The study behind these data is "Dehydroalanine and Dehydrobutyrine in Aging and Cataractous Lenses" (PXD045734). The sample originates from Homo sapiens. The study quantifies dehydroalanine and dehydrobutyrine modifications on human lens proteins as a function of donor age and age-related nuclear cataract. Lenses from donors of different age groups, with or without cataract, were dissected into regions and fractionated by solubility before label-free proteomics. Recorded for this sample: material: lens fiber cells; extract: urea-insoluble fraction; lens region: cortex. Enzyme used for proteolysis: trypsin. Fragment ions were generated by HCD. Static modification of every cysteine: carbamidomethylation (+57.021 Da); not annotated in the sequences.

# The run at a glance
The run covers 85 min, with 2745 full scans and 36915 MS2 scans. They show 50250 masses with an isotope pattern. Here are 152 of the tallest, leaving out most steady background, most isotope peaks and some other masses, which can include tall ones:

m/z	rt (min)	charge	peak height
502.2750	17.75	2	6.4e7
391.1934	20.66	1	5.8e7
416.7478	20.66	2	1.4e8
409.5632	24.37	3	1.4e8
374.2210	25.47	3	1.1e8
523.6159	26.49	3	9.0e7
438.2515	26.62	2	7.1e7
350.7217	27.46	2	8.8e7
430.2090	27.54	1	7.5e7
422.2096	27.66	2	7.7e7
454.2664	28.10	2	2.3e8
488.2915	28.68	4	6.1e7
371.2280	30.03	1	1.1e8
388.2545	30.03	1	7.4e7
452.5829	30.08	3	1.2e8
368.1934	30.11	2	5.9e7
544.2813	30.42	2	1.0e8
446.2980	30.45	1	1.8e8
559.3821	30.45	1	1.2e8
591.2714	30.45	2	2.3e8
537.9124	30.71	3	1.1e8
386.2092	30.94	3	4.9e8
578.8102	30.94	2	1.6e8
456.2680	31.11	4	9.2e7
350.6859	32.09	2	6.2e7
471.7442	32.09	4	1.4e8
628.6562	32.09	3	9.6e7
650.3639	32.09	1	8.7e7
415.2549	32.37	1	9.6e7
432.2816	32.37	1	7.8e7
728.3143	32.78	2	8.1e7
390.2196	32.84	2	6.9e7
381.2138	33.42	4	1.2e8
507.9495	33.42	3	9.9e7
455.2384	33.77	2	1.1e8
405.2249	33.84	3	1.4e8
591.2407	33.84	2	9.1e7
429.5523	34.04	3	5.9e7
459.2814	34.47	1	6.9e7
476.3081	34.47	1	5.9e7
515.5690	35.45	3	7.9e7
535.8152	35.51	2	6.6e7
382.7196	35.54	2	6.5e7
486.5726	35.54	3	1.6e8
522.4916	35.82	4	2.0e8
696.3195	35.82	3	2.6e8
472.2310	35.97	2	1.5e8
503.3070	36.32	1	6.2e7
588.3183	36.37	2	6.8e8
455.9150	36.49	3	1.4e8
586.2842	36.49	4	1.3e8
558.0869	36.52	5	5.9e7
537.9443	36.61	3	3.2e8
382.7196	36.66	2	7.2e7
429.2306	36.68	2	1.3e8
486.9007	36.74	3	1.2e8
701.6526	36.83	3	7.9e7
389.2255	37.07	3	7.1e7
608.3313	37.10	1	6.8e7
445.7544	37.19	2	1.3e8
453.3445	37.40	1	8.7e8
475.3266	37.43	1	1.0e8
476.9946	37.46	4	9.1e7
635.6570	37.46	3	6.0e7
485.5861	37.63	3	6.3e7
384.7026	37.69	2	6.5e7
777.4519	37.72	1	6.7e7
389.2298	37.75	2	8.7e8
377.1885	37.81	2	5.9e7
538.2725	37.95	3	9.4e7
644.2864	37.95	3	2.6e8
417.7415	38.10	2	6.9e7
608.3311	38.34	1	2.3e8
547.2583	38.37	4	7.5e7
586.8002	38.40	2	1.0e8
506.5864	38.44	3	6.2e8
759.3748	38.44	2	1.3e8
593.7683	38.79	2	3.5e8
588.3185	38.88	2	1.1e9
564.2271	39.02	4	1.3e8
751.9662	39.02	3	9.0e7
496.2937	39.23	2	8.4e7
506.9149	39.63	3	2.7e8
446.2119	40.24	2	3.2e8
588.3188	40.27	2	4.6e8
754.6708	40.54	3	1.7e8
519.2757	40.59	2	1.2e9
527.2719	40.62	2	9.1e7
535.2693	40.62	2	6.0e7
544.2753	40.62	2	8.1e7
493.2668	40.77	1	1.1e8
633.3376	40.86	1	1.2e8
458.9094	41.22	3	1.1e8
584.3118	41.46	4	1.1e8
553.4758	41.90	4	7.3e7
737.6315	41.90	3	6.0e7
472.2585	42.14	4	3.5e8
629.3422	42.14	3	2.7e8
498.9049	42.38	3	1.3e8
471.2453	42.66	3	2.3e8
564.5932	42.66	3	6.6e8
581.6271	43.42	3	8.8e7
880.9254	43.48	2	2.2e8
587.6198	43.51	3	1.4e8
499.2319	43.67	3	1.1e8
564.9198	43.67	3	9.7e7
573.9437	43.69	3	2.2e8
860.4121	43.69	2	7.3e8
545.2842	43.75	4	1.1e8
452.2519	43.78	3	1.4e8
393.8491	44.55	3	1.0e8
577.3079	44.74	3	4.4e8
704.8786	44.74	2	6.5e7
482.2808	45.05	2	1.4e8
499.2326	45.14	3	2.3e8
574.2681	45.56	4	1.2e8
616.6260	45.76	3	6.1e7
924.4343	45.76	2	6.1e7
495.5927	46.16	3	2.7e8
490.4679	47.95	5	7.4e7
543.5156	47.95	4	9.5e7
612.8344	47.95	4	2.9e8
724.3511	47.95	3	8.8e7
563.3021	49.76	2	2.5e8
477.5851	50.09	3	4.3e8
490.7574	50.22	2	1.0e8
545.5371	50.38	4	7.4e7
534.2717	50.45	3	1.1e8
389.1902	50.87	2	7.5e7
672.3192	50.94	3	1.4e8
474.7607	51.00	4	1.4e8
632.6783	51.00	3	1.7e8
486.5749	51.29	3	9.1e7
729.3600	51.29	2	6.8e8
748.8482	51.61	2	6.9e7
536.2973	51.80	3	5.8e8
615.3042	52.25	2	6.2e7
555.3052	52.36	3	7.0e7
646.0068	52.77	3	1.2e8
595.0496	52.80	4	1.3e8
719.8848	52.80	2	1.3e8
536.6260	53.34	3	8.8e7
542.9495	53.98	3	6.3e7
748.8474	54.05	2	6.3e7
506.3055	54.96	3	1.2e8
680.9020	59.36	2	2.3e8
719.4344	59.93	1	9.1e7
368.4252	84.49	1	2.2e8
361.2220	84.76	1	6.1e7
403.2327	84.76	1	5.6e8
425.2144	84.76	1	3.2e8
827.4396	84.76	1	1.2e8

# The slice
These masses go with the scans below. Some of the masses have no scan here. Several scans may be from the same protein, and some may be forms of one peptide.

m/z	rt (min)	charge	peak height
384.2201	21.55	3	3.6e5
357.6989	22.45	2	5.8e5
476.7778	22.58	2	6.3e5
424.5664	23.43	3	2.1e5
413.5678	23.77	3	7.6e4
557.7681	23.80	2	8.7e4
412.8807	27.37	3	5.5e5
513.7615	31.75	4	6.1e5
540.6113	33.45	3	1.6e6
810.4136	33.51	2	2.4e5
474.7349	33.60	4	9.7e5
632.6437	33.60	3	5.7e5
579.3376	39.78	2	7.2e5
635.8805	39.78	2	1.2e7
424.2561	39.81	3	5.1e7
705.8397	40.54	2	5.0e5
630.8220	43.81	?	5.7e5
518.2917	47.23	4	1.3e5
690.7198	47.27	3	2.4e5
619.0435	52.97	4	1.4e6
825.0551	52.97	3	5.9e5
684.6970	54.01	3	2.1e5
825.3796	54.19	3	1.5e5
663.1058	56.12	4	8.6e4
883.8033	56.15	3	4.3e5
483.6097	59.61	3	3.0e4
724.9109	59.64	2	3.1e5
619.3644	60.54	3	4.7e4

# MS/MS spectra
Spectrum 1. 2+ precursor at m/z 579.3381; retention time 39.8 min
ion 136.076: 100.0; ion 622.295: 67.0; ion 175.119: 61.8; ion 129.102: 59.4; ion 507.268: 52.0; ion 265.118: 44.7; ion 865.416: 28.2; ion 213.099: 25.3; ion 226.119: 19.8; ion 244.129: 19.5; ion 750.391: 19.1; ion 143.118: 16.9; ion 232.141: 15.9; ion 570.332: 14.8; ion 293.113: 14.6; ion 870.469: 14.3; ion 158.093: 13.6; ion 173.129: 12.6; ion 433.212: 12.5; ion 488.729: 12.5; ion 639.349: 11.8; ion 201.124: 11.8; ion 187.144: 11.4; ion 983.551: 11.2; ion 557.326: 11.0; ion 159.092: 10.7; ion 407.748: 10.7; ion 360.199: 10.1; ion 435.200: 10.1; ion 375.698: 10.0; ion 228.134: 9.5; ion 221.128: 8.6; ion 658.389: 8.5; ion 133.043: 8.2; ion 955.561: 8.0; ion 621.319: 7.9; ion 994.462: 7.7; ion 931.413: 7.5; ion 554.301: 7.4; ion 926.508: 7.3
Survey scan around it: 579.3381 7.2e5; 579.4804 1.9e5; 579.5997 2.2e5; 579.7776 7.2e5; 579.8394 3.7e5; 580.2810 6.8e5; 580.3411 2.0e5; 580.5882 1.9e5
Peak labels: y1 +R at 175.12 | y6 at 658.39 | y7++ +R at 407.75 | b8 at 870.47 | b9 +L at 983.55 | y1-NH3 at 158.09 | y8-NH3 at 926.51 | a2 at 187.14 | a9 at 955.56 | p-H2O++ at 570.33
Putative peptide: LTEREVAALR
Confidence: very likely
Close rivals: nothing close

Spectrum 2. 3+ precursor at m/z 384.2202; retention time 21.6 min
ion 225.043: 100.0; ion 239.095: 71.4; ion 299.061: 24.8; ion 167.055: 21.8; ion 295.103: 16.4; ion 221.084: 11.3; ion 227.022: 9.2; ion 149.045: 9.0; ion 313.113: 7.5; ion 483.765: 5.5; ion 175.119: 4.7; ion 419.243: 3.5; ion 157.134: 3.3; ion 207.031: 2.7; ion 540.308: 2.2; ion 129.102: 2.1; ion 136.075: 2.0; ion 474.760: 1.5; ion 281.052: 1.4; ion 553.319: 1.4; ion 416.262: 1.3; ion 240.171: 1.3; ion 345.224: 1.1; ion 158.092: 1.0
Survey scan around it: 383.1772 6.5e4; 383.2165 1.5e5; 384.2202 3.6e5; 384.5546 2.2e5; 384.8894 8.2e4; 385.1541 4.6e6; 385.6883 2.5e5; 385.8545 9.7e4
Peak labels: y1 +R at 175.12 | y3 +GL at 345.22 | y4 +A at 416.26 | y5 +H at 553.32 | y7++ +QR at 419.24 | y8++ +E at 483.77 | y9++ +L at 540.31 | y1-NH3 at 158.09 | y8-H2O++ at 474.76 | a2 at 157.13
Putative peptide: ALEQRHAGLR
Confidence: very likely
Close rivals: nothing close

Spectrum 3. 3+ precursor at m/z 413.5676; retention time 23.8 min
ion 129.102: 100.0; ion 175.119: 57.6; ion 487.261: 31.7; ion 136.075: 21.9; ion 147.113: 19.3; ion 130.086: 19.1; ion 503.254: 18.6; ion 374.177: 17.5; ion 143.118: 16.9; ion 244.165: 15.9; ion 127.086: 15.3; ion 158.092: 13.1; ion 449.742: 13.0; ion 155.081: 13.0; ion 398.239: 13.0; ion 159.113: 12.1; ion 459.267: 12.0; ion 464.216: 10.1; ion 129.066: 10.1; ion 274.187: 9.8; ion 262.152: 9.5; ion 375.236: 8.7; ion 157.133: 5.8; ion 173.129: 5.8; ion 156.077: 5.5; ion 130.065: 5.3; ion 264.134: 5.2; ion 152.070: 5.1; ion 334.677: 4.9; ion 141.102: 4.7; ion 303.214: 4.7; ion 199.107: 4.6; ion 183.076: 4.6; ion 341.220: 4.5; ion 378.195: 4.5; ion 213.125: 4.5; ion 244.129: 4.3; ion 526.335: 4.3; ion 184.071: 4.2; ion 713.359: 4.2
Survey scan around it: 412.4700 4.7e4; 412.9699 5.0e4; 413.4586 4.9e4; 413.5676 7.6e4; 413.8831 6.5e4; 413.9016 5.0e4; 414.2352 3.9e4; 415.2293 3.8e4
Peak labels: y1 +K at 147.11 | y2 +P at 244.17 | y3 +P at 341.22 | y4 +G at 398.24 | y5 +K at 526.34 | b3 +(+43.01)-SRS at 374.18 | b4 +L at 487.26 | b6 +PE at 713.36 | b8++ +KG at 449.74 | y1-H2O at 129.10 | y1-NH3 at 130.09 | a4 at 459.27
Putative peptide: (+43.01)-SRSLPEKGPPK
Confidence: very likely
Close rivals: nothing close

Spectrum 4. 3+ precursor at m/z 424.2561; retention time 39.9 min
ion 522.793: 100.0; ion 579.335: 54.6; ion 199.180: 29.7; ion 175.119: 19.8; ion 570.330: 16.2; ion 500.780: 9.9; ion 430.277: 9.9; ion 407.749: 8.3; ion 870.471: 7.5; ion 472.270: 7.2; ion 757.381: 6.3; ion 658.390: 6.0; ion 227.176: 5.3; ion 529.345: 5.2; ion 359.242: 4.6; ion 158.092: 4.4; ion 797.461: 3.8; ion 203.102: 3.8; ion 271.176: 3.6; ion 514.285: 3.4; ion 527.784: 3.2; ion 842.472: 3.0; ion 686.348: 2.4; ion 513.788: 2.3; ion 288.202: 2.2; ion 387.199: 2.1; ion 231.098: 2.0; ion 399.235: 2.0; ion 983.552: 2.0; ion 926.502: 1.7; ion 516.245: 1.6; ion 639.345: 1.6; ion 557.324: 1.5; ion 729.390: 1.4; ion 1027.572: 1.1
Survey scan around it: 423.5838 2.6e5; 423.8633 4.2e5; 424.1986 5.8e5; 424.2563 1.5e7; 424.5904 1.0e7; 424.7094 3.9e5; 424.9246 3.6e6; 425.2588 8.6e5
Relative to scan 1, the neutral mass is about 113.08 Da heavier. The two peak together, so the shorter may have broken off the longer in the ion source. Recurring here: that scan's y1, y6 and y7++. Moved by the same mass: scan 1's b8 to 983.55 (b9 here).
Peak labels: y1 +R at 175.12 | y2 +L at 288.20 | y3 +A at 359.24 | y4 +A at 430.28 | y5 +V at 529.35 | y6 +E at 658.39 | y7++ +R at 407.75 | y8++ +E at 472.27 | y9++ +T at 522.79 | y10++ +L at 579.34 | b2 +LL at 227.18 | b9 at 983.55 | y1-NH3 at 158.09 | y2-NH3 at 271.18 | y7-NH3 at 797.46 | y7-NH3++ at 399.24 | y8-NH3 at 926.50 | y9-H2O++ at 513.79 | y9-NH3++ at 514.29 | y10-H2O++ at 570.33 | a2 at 199.18 | int. TE-CO at 203.10 | int. TE at 231.10 | int. TER at 387.20 | int. TERE at 516.25
Putative peptide: LLTEREVAALR
Confidence: near certain
Close rivals: nothing close

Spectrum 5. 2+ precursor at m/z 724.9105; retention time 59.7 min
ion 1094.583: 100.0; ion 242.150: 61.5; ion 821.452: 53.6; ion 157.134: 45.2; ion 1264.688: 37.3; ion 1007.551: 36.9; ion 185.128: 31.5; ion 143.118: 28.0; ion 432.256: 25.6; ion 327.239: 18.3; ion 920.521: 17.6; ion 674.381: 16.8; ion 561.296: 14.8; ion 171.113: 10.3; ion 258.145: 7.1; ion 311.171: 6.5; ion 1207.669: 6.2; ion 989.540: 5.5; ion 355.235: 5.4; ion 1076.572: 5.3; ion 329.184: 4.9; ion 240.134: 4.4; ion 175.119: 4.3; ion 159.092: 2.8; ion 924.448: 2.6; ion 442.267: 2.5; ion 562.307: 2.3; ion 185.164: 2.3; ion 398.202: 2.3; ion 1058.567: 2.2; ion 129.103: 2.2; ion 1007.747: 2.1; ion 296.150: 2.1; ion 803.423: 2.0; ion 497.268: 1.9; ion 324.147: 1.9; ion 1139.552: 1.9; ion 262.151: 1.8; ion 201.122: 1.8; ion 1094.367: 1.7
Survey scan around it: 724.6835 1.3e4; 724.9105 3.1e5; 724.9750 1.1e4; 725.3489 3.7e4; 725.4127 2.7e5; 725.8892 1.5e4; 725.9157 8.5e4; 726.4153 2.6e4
Peak labels: y9 at 1007.55 | y10 +S at 1094.58 | y11 +I at 1207.67 | y12 +G at 1264.69 | b2 +IA at 185.13 | b3 +G at 242.15 | b4 +I at 355.24 | b5 +S at 442.27 | y1-H2O at 129.10 | y2-H2O at 258.15 | y9-H2O at 989.54 | y10-H2O at 1076.57 | a2 at 157.13 | a4 at 327.24 | int. GI-CO at 143.12 | int. GI at 171.11 | int. IS at 201.12 | int. AGIS at 329.18
Putative peptide: IAGISGNKVFSVEK
Confidence: very likely
Close rivals: nothing close

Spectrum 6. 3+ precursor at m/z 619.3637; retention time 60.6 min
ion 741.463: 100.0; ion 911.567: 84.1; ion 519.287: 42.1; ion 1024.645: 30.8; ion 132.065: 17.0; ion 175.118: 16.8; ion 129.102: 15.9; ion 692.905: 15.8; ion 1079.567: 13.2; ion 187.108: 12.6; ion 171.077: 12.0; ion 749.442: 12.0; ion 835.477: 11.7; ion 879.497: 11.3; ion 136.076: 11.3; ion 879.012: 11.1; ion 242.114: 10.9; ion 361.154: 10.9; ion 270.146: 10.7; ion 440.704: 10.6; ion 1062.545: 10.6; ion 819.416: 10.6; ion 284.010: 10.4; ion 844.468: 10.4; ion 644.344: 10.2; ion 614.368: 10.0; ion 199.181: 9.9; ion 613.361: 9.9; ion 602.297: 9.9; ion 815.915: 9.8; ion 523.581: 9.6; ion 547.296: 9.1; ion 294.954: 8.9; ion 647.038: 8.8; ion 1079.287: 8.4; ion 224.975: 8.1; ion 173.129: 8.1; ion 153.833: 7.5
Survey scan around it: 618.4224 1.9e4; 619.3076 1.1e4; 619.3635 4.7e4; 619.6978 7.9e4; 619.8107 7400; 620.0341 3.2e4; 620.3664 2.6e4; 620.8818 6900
Peak labels: y6 at 741.46 | y8 +GL at 911.57 | y9 +L at 1024.65 | y12++ +SCL at 692.91 | y13++ +L at 749.44 | y15++ +TA at 835.48 | y16++ +S at 879.01 | b2 +VS at 187.11 | y1-H2O at 129.10 | b3-H2O at 270.15 | p-H2O+++ at 613.36 | int. LSC at 361.15
Putative peptide: VSTALSCLLGLPLRVQ(+0.98)K
Confidence: very likely
Close rivals: nothing close

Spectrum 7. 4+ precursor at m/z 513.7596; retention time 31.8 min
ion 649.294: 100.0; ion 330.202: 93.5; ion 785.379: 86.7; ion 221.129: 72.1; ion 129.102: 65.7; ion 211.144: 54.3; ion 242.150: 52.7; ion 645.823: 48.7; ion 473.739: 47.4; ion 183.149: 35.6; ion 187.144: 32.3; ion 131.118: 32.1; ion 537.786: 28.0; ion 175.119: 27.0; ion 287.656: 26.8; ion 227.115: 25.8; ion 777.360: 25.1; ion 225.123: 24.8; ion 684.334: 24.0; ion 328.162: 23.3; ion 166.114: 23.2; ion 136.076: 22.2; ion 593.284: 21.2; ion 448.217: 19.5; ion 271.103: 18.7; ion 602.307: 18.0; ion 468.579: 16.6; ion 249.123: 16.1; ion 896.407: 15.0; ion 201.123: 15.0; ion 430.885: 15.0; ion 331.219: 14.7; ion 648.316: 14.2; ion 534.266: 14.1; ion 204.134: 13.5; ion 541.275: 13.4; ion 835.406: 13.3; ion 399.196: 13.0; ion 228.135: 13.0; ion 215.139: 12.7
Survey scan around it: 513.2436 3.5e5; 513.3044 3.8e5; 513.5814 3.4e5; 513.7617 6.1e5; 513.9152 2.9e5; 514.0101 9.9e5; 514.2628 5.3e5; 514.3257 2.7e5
Peak labels: y1 +R at 175.12 | y2 +R at 331.22 | y2++ at 166.11 | y4++ +QD at 287.66 | y8++ at 473.74 | y9++ +K at 537.79 | y10++ +E at 602.31 | y11++ +S at 645.82 | y11+++ at 430.89 | y12+++ +I at 468.58 | b4 at 534.27 | b5 +D at 649.29
Putative peptide: RTFEDISEKGSLDQDRR
Confidence: near certain
Close rivals: nothing close

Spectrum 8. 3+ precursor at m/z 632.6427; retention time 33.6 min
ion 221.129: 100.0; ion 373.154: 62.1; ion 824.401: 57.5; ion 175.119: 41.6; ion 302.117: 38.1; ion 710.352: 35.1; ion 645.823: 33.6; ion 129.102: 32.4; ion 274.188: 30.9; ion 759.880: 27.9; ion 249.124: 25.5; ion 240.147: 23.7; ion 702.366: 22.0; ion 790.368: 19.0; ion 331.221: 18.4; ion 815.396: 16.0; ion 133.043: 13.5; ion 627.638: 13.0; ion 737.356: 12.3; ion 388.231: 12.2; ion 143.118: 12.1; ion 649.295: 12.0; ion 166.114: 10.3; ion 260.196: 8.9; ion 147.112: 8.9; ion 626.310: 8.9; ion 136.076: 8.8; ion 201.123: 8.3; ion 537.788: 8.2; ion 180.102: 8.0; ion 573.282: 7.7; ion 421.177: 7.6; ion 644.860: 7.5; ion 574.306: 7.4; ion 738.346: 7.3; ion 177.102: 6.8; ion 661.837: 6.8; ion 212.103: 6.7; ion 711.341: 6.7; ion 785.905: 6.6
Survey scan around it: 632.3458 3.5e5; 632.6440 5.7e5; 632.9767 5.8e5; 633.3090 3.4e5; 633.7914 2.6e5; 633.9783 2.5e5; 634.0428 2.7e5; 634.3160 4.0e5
Compared with scan 7, this peptide measures about 156.10 Da lighter. Recurring here: scan 7's y1, y2, y2++, y9++ and y11++.
Peak labels: y1 +R at 175.12 | y2 +R at 331.22 | y2++ at 166.11 | y4 +QD at 574.31 | y9++ at 537.79 | y11++ +SE at 645.82 | y12++ +I at 702.37 | y13++ +D at 759.88 | y14++ +E at 824.40 | b2 +TF at 249.12 | y14-H2O++ at 815.40 | a2 at 221.13 | int. IS at 201.12
Putative peptide: TFEDISEKGSLDQDRR
Confidence: near certain
Close rivals: nothing close

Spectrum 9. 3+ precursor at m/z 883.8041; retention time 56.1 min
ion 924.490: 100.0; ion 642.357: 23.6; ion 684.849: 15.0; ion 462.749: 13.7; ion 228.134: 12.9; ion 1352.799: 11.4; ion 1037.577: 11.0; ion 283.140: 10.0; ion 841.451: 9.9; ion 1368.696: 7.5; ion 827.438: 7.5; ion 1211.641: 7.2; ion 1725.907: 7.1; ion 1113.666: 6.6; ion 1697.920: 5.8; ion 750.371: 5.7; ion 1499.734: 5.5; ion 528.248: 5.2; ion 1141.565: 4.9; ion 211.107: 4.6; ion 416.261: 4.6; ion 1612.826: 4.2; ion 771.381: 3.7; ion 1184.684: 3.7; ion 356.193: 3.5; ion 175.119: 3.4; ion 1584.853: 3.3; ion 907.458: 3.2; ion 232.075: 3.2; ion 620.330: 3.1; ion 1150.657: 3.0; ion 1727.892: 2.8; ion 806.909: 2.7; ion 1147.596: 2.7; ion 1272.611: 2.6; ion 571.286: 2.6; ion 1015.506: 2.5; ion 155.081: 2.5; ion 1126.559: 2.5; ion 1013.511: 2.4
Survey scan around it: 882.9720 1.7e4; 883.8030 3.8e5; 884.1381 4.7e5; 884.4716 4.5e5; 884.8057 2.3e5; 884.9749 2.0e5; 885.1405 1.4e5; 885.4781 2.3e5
Peak labels: y1 +R at 175.12 | y4 +AVA at 416.26 | y6 +PE at 642.36 | y8 +GQ at 827.44 | y9 +P at 924.49 | y9++ at 462.75 | y10 +L at 1037.58 | y11 +L at 1150.66 | y21++ at 1147.60 | y22++ +Q at 1211.64 | b2 +VQ at 228.13 | b3 +Q at 356.19 | b7 at 841.45 | b10 +PGM at 1126.56 | b11++ +L at 620.33 | b12 +E at 1368.70 | b12++ at 684.85 | b13 +M at 1499.73 | b13++ at 750.37 | b14 +L at 1612.83 | b14++ at 806.91 | b15 +L at 1725.91 | y9-NH3 at 907.46 | b2-NH3 at 211.11 | int. PG at 155.08 | int. PGQ at 283.14 | int. PGMLE at 528.25
Putative peptide: VQQELSRPGMLEMLLPGQPEAVAR
Confidence: near certain
Close rivals: nothing close

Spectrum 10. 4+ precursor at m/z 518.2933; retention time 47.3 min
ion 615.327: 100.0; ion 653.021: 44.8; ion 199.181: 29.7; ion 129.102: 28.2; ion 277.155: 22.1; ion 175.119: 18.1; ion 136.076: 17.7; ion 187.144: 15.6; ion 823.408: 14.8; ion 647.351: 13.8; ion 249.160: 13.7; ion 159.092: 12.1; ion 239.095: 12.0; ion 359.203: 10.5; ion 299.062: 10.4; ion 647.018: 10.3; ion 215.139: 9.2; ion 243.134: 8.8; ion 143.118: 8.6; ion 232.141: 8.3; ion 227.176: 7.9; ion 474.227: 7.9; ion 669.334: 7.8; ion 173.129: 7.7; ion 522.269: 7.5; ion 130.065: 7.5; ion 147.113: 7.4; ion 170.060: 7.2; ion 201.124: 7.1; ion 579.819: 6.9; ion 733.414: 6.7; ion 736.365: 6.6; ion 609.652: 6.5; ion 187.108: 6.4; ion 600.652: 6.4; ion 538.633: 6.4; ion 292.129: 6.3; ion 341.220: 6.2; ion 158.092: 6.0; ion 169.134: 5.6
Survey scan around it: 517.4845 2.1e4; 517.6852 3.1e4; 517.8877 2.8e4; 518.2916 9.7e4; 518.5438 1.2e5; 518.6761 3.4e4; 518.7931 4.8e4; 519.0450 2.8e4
Peak labels: y1 +R at 175.12 | y2 +G at 232.14 | y10++ at 579.82 | y14+++ at 538.63 | y17+++ +LTE at 653.02 | b2 +LL at 227.18 | y1-NH3 at 158.09 | a2 at 199.18 | int. LT-CO at 187.14 | int. LT at 215.14 | int. LE at 243.13
Putative peptide: LLTEREVAALRSQLEEGR
Confidence: very likely
Close rivals: nothing close

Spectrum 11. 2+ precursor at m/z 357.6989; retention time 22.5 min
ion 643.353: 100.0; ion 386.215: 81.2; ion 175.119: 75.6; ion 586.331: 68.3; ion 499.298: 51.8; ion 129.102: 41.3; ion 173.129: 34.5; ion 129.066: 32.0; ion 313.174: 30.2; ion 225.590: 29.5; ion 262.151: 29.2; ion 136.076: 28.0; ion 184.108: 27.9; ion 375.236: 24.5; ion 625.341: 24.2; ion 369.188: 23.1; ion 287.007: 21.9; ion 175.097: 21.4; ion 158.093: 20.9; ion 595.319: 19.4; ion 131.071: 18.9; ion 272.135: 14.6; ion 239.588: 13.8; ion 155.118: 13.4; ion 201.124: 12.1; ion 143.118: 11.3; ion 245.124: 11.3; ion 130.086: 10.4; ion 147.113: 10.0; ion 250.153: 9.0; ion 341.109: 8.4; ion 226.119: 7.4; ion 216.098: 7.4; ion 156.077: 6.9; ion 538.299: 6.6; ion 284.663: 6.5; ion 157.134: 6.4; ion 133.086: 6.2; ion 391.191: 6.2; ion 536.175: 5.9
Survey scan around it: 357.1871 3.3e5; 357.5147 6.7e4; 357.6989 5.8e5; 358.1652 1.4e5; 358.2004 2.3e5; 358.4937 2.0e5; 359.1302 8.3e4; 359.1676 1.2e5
Peak labels: y1 +R at 175.12 | y2 +S at 262.15 | y3 +I at 375.24 | y5 +PN at 586.33 | b2 +GA at 129.07 | b3 +P at 226.12 | y1-NH3 at 158.09 | y2-NH3 at 245.12 | y5-H2O++ at 284.66
Putative peptide: GAPNISR
Confidence: long shot
Close rivals: AGPNSLR - long shot; ASGLPNR - long shot
More than one peptide fits the precursor and some of the fragments.

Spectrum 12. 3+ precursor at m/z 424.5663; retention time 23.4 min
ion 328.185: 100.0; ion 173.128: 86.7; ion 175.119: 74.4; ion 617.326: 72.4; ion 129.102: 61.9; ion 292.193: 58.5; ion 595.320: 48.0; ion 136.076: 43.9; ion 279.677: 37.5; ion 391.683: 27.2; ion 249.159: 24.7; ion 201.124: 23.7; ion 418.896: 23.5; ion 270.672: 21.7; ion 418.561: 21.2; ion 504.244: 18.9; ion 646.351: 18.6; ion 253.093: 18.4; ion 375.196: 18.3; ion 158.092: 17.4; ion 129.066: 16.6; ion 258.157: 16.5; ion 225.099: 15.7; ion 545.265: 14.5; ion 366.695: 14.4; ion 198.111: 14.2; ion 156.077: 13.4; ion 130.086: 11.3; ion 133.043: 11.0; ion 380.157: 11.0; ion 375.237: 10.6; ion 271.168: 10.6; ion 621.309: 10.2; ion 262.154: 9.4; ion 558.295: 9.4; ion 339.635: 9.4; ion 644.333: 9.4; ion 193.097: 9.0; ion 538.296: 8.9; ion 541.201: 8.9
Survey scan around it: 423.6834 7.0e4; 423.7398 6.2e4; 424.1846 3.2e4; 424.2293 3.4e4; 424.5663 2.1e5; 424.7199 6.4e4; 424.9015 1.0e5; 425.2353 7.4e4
Peak labels: y1 +R at 175.12 | y3 +AE at 375.20 | y4 +E at 504.24 | y5 +L at 617.33 | b4++ at 270.67 | b5++ +D at 328.19 | y1-NH3 at 158.09 | p-H2O+++ at 418.56 | p-H2O+++ 13C at 418.90
Putative peptide: QRVRDLEAER
Confidence: near certain
Close rivals: nothing close

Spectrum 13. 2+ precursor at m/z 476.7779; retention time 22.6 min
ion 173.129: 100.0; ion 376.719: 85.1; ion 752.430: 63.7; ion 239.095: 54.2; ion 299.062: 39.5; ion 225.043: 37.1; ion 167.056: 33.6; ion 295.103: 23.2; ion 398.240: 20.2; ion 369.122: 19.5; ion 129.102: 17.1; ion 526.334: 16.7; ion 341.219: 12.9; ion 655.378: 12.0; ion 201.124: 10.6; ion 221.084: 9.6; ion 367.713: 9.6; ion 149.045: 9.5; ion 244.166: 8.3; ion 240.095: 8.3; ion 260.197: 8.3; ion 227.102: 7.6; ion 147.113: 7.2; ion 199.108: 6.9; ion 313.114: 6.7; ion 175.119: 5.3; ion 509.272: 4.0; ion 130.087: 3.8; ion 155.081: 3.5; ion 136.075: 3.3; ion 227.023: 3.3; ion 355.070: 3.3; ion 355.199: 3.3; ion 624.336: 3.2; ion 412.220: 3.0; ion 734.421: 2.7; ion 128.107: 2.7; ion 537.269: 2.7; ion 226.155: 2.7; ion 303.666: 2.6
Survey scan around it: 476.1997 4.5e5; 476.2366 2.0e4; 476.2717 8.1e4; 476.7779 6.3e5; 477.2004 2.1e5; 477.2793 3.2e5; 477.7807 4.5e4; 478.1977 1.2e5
Compared with scan 3, this peptide measures about 286.14 Da lighter. Recurring here: that scan's y1, y2, y3, y4 and y5. Moved by the same mass: that scan's b4 to 201.12 (b2 here).
Peak labels: y1 +K at 147.11 | y2 +P at 244.17 | y3 +P at 341.22 | y4 +G at 398.24 | y5 +K at 526.33 | y6 +E at 655.38 | y7 +P at 752.43 | y7++ at 376.72 | b2 +SL at 201.12 | b7++ at 355.20 | y1-H2O at 129.10 | y1-NH3 at 130.09 | y2-H2O at 226.16 | y7-H2O at 734.42 | y7-H2O++ at 367.71 | a2 at 173.13 | int. GP at 155.08 | int. PE-CO at 199.11 | int. PE at 227.10 | int. PEKG at 412.22 | int. PEKGP at 509.27
Putative peptide: SLPEKGPPK
Confidence: near certain
Close rivals: nothing close

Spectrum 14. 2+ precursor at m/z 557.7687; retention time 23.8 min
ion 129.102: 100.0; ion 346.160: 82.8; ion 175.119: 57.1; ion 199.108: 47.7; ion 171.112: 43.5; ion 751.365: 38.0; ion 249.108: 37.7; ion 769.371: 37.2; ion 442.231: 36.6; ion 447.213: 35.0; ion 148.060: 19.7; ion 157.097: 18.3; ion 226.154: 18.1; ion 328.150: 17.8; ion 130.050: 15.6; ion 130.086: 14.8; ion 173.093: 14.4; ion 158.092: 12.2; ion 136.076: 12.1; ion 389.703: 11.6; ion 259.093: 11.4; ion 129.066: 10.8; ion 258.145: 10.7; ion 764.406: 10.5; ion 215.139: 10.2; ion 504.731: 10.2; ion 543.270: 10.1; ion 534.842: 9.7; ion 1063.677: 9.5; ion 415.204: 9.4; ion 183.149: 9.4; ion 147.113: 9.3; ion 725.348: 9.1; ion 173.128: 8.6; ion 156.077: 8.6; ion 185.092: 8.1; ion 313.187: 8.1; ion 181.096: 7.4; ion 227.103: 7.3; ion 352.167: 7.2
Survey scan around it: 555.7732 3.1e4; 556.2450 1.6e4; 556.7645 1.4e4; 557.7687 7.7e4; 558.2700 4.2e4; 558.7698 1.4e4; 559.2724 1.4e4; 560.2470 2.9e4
Peak labels: y1 +E at 148.06 | y2 +T at 249.11 | y3 +P at 346.16 | b2 +SP at 185.09 | b3 +K at 313.19 | b4 +E at 442.23 | b7 +PET at 769.37 | y1-H2O at 130.05 | y3-H2O at 328.15 | b7-H2O at 751.37 | a2 at 157.10 | int. TP-CO at 171.11 | int. TP-H2O at 181.10 | int. TP at 199.11 | int. PK at 226.15 | int. EP at 227.10 | int. KE at 258.15
Putative peptide: SPKEPETPTE
Confidence: near certain
Close rivals: nothing close

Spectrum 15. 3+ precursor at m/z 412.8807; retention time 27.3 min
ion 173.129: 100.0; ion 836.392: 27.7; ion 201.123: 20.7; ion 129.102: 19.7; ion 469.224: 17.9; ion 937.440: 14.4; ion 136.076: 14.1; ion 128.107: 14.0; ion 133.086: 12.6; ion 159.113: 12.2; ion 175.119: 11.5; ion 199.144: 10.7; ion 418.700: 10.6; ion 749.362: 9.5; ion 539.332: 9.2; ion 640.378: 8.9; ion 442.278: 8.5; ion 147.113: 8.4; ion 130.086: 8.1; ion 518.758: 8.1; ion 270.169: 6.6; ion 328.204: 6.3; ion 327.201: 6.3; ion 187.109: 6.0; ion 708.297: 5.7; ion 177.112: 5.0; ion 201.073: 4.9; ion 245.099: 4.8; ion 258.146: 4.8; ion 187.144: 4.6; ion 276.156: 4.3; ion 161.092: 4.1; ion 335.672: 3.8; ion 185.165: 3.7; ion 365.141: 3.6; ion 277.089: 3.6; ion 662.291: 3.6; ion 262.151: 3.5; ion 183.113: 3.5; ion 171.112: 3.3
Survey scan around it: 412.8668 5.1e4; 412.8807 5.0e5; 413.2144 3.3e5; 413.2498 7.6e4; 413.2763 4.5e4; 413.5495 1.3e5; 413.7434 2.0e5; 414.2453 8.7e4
Peak labels: y1 +K at 147.11 | y2 +E at 276.16 | y6 at 749.36 | y7 +S at 836.39 | y7++ at 418.70 | y8 +T at 937.44 | y8++ at 469.22 | y9++ +V at 518.76 | b2 +SI at 201.12 | y1-H2O at 129.10 | y1-NH3 at 130.09 | y2-H2O at 258.15 | b2-H2O at 183.11 | a2 at 173.13
Putative peptide: SIVTSGMREEK
Confidence: near certain
Close rivals: nothing close

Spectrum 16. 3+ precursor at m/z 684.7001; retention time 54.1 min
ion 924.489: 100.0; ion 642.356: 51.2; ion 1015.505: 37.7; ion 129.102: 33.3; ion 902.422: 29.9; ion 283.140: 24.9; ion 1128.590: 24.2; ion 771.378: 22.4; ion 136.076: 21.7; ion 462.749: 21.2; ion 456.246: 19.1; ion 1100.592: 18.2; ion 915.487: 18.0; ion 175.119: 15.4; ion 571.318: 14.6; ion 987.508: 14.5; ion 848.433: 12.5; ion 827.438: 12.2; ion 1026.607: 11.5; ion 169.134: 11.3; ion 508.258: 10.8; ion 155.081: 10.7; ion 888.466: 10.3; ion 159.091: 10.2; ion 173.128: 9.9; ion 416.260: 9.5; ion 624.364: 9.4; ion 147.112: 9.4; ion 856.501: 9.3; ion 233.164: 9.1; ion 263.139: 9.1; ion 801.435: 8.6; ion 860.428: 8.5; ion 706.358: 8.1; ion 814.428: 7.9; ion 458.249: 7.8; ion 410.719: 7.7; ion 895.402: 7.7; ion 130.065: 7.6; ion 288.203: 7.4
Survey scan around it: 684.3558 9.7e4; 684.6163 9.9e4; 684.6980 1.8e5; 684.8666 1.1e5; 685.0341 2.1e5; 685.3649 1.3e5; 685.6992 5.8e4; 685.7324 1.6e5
Against scan 9, the neutral mass is about 597.31 Da lighter. Shared peaks include that scan's y1, y4, y6, y8, y9 and y9++. Moved by the same mass, divided by the ion's charge: scan 9's b12 to 771.38 (b7 here), b13 to 902.42 (b8 here), b14 to 1015.51 (b9 here), b14++ to 508.26 (b9++ here), b15 to 1128.59 (b10 here).
Peak labels: y1 +R at 175.12 | y4 +AVA at 416.26 | y6 +PE at 642.36 | y8 +GQ at 827.44 | y9 +P at 924.49 | y9++ at 462.75 | b7 at 771.38 | b8 +M at 902.42 | b9 +L at 1015.51 | b9++ at 508.26 | b10 +L at 1128.59 | a9 at 987.51 | a10 at 1100.59 | int. PG at 155.08 | int. PGQ at 283.14
Putative peptide: SRPGMLEMLLPGQPEAVAR
Confidence: very likely
Close rivals: nothing close

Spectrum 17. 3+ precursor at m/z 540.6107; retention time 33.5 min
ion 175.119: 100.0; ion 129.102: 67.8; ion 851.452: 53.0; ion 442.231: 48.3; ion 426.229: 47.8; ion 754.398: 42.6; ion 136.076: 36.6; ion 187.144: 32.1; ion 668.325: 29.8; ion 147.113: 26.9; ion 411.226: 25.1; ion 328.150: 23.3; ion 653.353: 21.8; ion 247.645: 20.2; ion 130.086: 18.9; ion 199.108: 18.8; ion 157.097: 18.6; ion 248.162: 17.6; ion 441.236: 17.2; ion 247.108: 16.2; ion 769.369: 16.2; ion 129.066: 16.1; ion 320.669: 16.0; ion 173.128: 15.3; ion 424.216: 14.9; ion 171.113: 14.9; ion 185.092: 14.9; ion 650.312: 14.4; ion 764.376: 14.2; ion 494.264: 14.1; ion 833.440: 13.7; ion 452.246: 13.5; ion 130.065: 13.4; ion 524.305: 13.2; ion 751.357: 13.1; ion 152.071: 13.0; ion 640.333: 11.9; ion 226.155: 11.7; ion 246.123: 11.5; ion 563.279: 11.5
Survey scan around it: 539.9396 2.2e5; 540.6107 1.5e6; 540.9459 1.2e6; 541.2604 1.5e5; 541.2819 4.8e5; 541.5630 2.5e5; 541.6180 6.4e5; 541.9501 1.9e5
Compared with scan 14, this peptide measures about 505.29 Da heavier. Shared peaks include that scan's b2, b4 and b7. Shifted by that mass: that scan's y1 to 653.35 (y5 here), y2 to 754.40 (y6 here), y3 to 851.45 (y7 here).
Peak labels: y1 +K at 147.11 | y2 +T at 248.16 | y3 +Y at 411.23 | y4 +L at 524.31 | y5 +E at 653.35 | y6 +T at 754.40 | y7 +P at 851.45 | y7++ at 426.23 | b2 +SP at 185.09 | b3++ +K at 157.10 | b4 +E at 442.23 | b6 +PE at 668.33 | b7 +T at 769.37 | y1-H2O at 129.10 | y1-NH3 at 130.09 | y7-H2O at 833.44 | b4-H2O at 424.22 | b6-H2O at 650.31 | b7-H2O at 751.36 | a6 at 640.33 | int. TP-CO at 171.11 | int. TP at 199.11 | int. PK at 226.16 | int. PET at 328.15 | int. PTEL at 441.24 | immonium Y at 136.08
Putative peptide: SPKEPETPTELYTK
Confidence: near certain
Close rivals: nothing close

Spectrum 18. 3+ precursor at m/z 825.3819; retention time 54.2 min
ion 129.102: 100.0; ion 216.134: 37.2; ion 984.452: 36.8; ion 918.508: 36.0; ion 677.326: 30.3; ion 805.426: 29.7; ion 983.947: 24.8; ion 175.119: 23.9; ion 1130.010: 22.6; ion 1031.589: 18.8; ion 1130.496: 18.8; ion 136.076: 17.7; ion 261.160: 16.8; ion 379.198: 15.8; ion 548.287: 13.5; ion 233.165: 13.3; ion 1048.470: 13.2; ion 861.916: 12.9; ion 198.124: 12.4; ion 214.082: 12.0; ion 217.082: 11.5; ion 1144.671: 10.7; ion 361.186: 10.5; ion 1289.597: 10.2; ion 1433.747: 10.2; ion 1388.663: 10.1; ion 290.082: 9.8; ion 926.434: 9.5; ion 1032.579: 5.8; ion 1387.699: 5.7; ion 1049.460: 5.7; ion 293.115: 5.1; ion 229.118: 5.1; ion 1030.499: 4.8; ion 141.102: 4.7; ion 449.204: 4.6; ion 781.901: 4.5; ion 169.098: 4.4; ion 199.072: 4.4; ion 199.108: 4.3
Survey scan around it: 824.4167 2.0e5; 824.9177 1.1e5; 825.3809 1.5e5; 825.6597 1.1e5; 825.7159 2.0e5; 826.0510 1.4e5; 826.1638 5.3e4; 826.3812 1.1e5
Peak labels: y1 +R at 175.12 | y4 +MLE at 548.29 | y5 +E at 677.33 | y6 +K at 805.43 | y7 +L at 918.51 | y8 +L at 1031.59 | y9 +L at 1144.67 | y11 +CQ(+0.98) at 1433.75 | y12++ +E at 781.90 | y13++ +C at 861.92 | y14++ +E at 926.43 | y15++ +N(+0.98) at 983.95 | y16++ +E at 1048.47 | y17++ +Y at 1130.01 | b2 +SK at 216.13 | b3 +Y at 379.20 | b2-H2O at 198.12 | b2-NH3 at 199.11 | b3-H2O at 361.19 | int. EC at 290.08 | int. YE at 293.12 | immonium Y at 136.08 | y15++ 13C at 984.45
Putative peptide: SKYEN(+0.98)ECECQ(+0.98)LLLKEMLER
Confidence: near certain
Close rivals: nothing close

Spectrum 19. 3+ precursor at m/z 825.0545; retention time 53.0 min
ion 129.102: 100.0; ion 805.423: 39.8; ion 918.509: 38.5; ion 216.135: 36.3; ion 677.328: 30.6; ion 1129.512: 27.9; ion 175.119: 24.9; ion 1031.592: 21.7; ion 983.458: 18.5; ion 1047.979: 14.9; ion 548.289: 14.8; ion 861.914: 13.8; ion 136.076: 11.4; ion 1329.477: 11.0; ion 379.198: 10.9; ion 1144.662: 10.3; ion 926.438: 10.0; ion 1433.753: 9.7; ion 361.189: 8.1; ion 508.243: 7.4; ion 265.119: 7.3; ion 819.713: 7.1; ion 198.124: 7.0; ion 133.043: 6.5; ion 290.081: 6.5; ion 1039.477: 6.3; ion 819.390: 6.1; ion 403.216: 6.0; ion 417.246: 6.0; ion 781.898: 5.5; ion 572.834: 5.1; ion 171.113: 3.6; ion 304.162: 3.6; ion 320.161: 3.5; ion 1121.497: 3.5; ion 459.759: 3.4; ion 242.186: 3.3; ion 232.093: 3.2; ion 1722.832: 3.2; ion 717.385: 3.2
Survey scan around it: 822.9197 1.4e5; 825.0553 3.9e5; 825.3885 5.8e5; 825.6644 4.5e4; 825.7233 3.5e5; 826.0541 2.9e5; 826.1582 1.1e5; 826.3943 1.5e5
Relative to scan 18, the neutral mass is about 0.98 Da lighter. Shared peaks include that scan's y5, y6, y7, y8, y11, y12++, y13++ and y14++. Shifted by that mass, divided by the ion's charge: that scan's y15++ to 983.46, y16++ to 1047.98, y17++ to 1129.51.
Peak labels: y1 +R at 175.12 | y2 +E at 304.16 | y3 +L at 417.25 | y4 +M at 548.29 | y5 +E at 677.33 | y6 +K at 805.42 | y6++ at 403.22 | y7 +L at 918.51 | y7++ at 459.76 | y8 +L at 1031.59 | y11 +CQ(+0.98)L at 1433.75 | y11++ at 717.39 | y12++ +E at 781.90 | y13 +C at 1722.83 | y13++ at 861.91 | y14++ +E at 926.44 | y15++ +N at 983.46 | y16++ +E at 1047.98 | y17++ +Y at 1129.51 | b2 +SK at 216.14 | b3 +Y at 379.20 | b4 +E at 508.24 | b10 at 1329.48 | y16-NH3++ at 1039.48 | b2-H2O at 198.12 | b3-H2O at 361.19 | int. LK at 242.19 | int. EC at 290.08 | immonium C(cam) at 133.04 | immonium Y at 136.08
Putative peptide: SKYENECECQ(+0.98)LLLKEMLER
Confidence: near certain
Close rivals: nothing close

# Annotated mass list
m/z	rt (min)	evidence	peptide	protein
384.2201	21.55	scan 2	ALEQRHAGLR	BFSP1
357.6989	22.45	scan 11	GAPNISR (only a guess)	-
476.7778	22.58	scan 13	SLPEKGPPK	BFSP1
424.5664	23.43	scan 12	QRVRDLEAER	BFSP1
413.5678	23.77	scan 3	(+43.01)-SRSLPEKGPPK	BFSP1
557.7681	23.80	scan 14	SPKEPETPTE	BFSP1
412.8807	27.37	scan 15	SIVTSGMREEK	BFSP1
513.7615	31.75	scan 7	RTFEDISEKGSLDQDRR	GSS
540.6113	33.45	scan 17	SPKEPETPTELYTK	BFSP1
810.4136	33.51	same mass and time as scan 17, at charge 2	SPKEPETPTELYTK	BFSP1
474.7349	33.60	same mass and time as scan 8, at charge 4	TFEDISEKGSLDQDRR	GSS
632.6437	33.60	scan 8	TFEDISEKGSLDQDRR	GSS
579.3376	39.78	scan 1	LTEREVAALR	BFSP1
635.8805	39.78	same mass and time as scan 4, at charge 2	LLTEREVAALR	BFSP1
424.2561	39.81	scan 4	LLTEREVAALR	BFSP1
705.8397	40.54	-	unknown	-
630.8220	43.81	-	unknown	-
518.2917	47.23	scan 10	LLTEREVAALRSQLEEGR	BFSP1
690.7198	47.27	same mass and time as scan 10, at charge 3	LLTEREVAALRSQLEEGR	BFSP1
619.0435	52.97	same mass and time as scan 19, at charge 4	SKYENECECQ(+0.98)LLLKEMLER	BFSP1
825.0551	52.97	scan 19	SKYENECECQ(+0.98)LLLKEMLER	BFSP1
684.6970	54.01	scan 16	SRPGMLEMLLPGQPEAVAR	GSS
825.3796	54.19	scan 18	SKYEN(+0.98)ECECQ(+0.98)LLLKEMLER	BFSP1
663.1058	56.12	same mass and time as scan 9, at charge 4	VQQELSRPGMLEMLLPGQPEAVAR	GSS
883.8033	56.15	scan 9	VQQELSRPGMLEMLLPGQPEAVAR	GSS
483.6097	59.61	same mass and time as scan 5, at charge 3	IAGISGNKVFSVEK	MYO18A
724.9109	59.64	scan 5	IAGISGNKVFSVEK	MYO18A
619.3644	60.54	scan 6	VSTALSCLLGLPLRVQ(+0.98)K	RTCA

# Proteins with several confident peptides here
- Scans 1, 2, 3, 4, 10, 12, 13, 14, 15, 17, 18 and 19: 11 peptides of Filensin (BFSP1, Q12934). These scans cover residues 60-69, 97-106, 125-143, 201-229, 454-467 and 605-615 of its 665 residues.
- Scans 7, 8, 9 and 16: 4 peptides of Glutathione synthetase (GSS, P48637). These scans cover residues 237-253 and 307-330 of its 474 residues.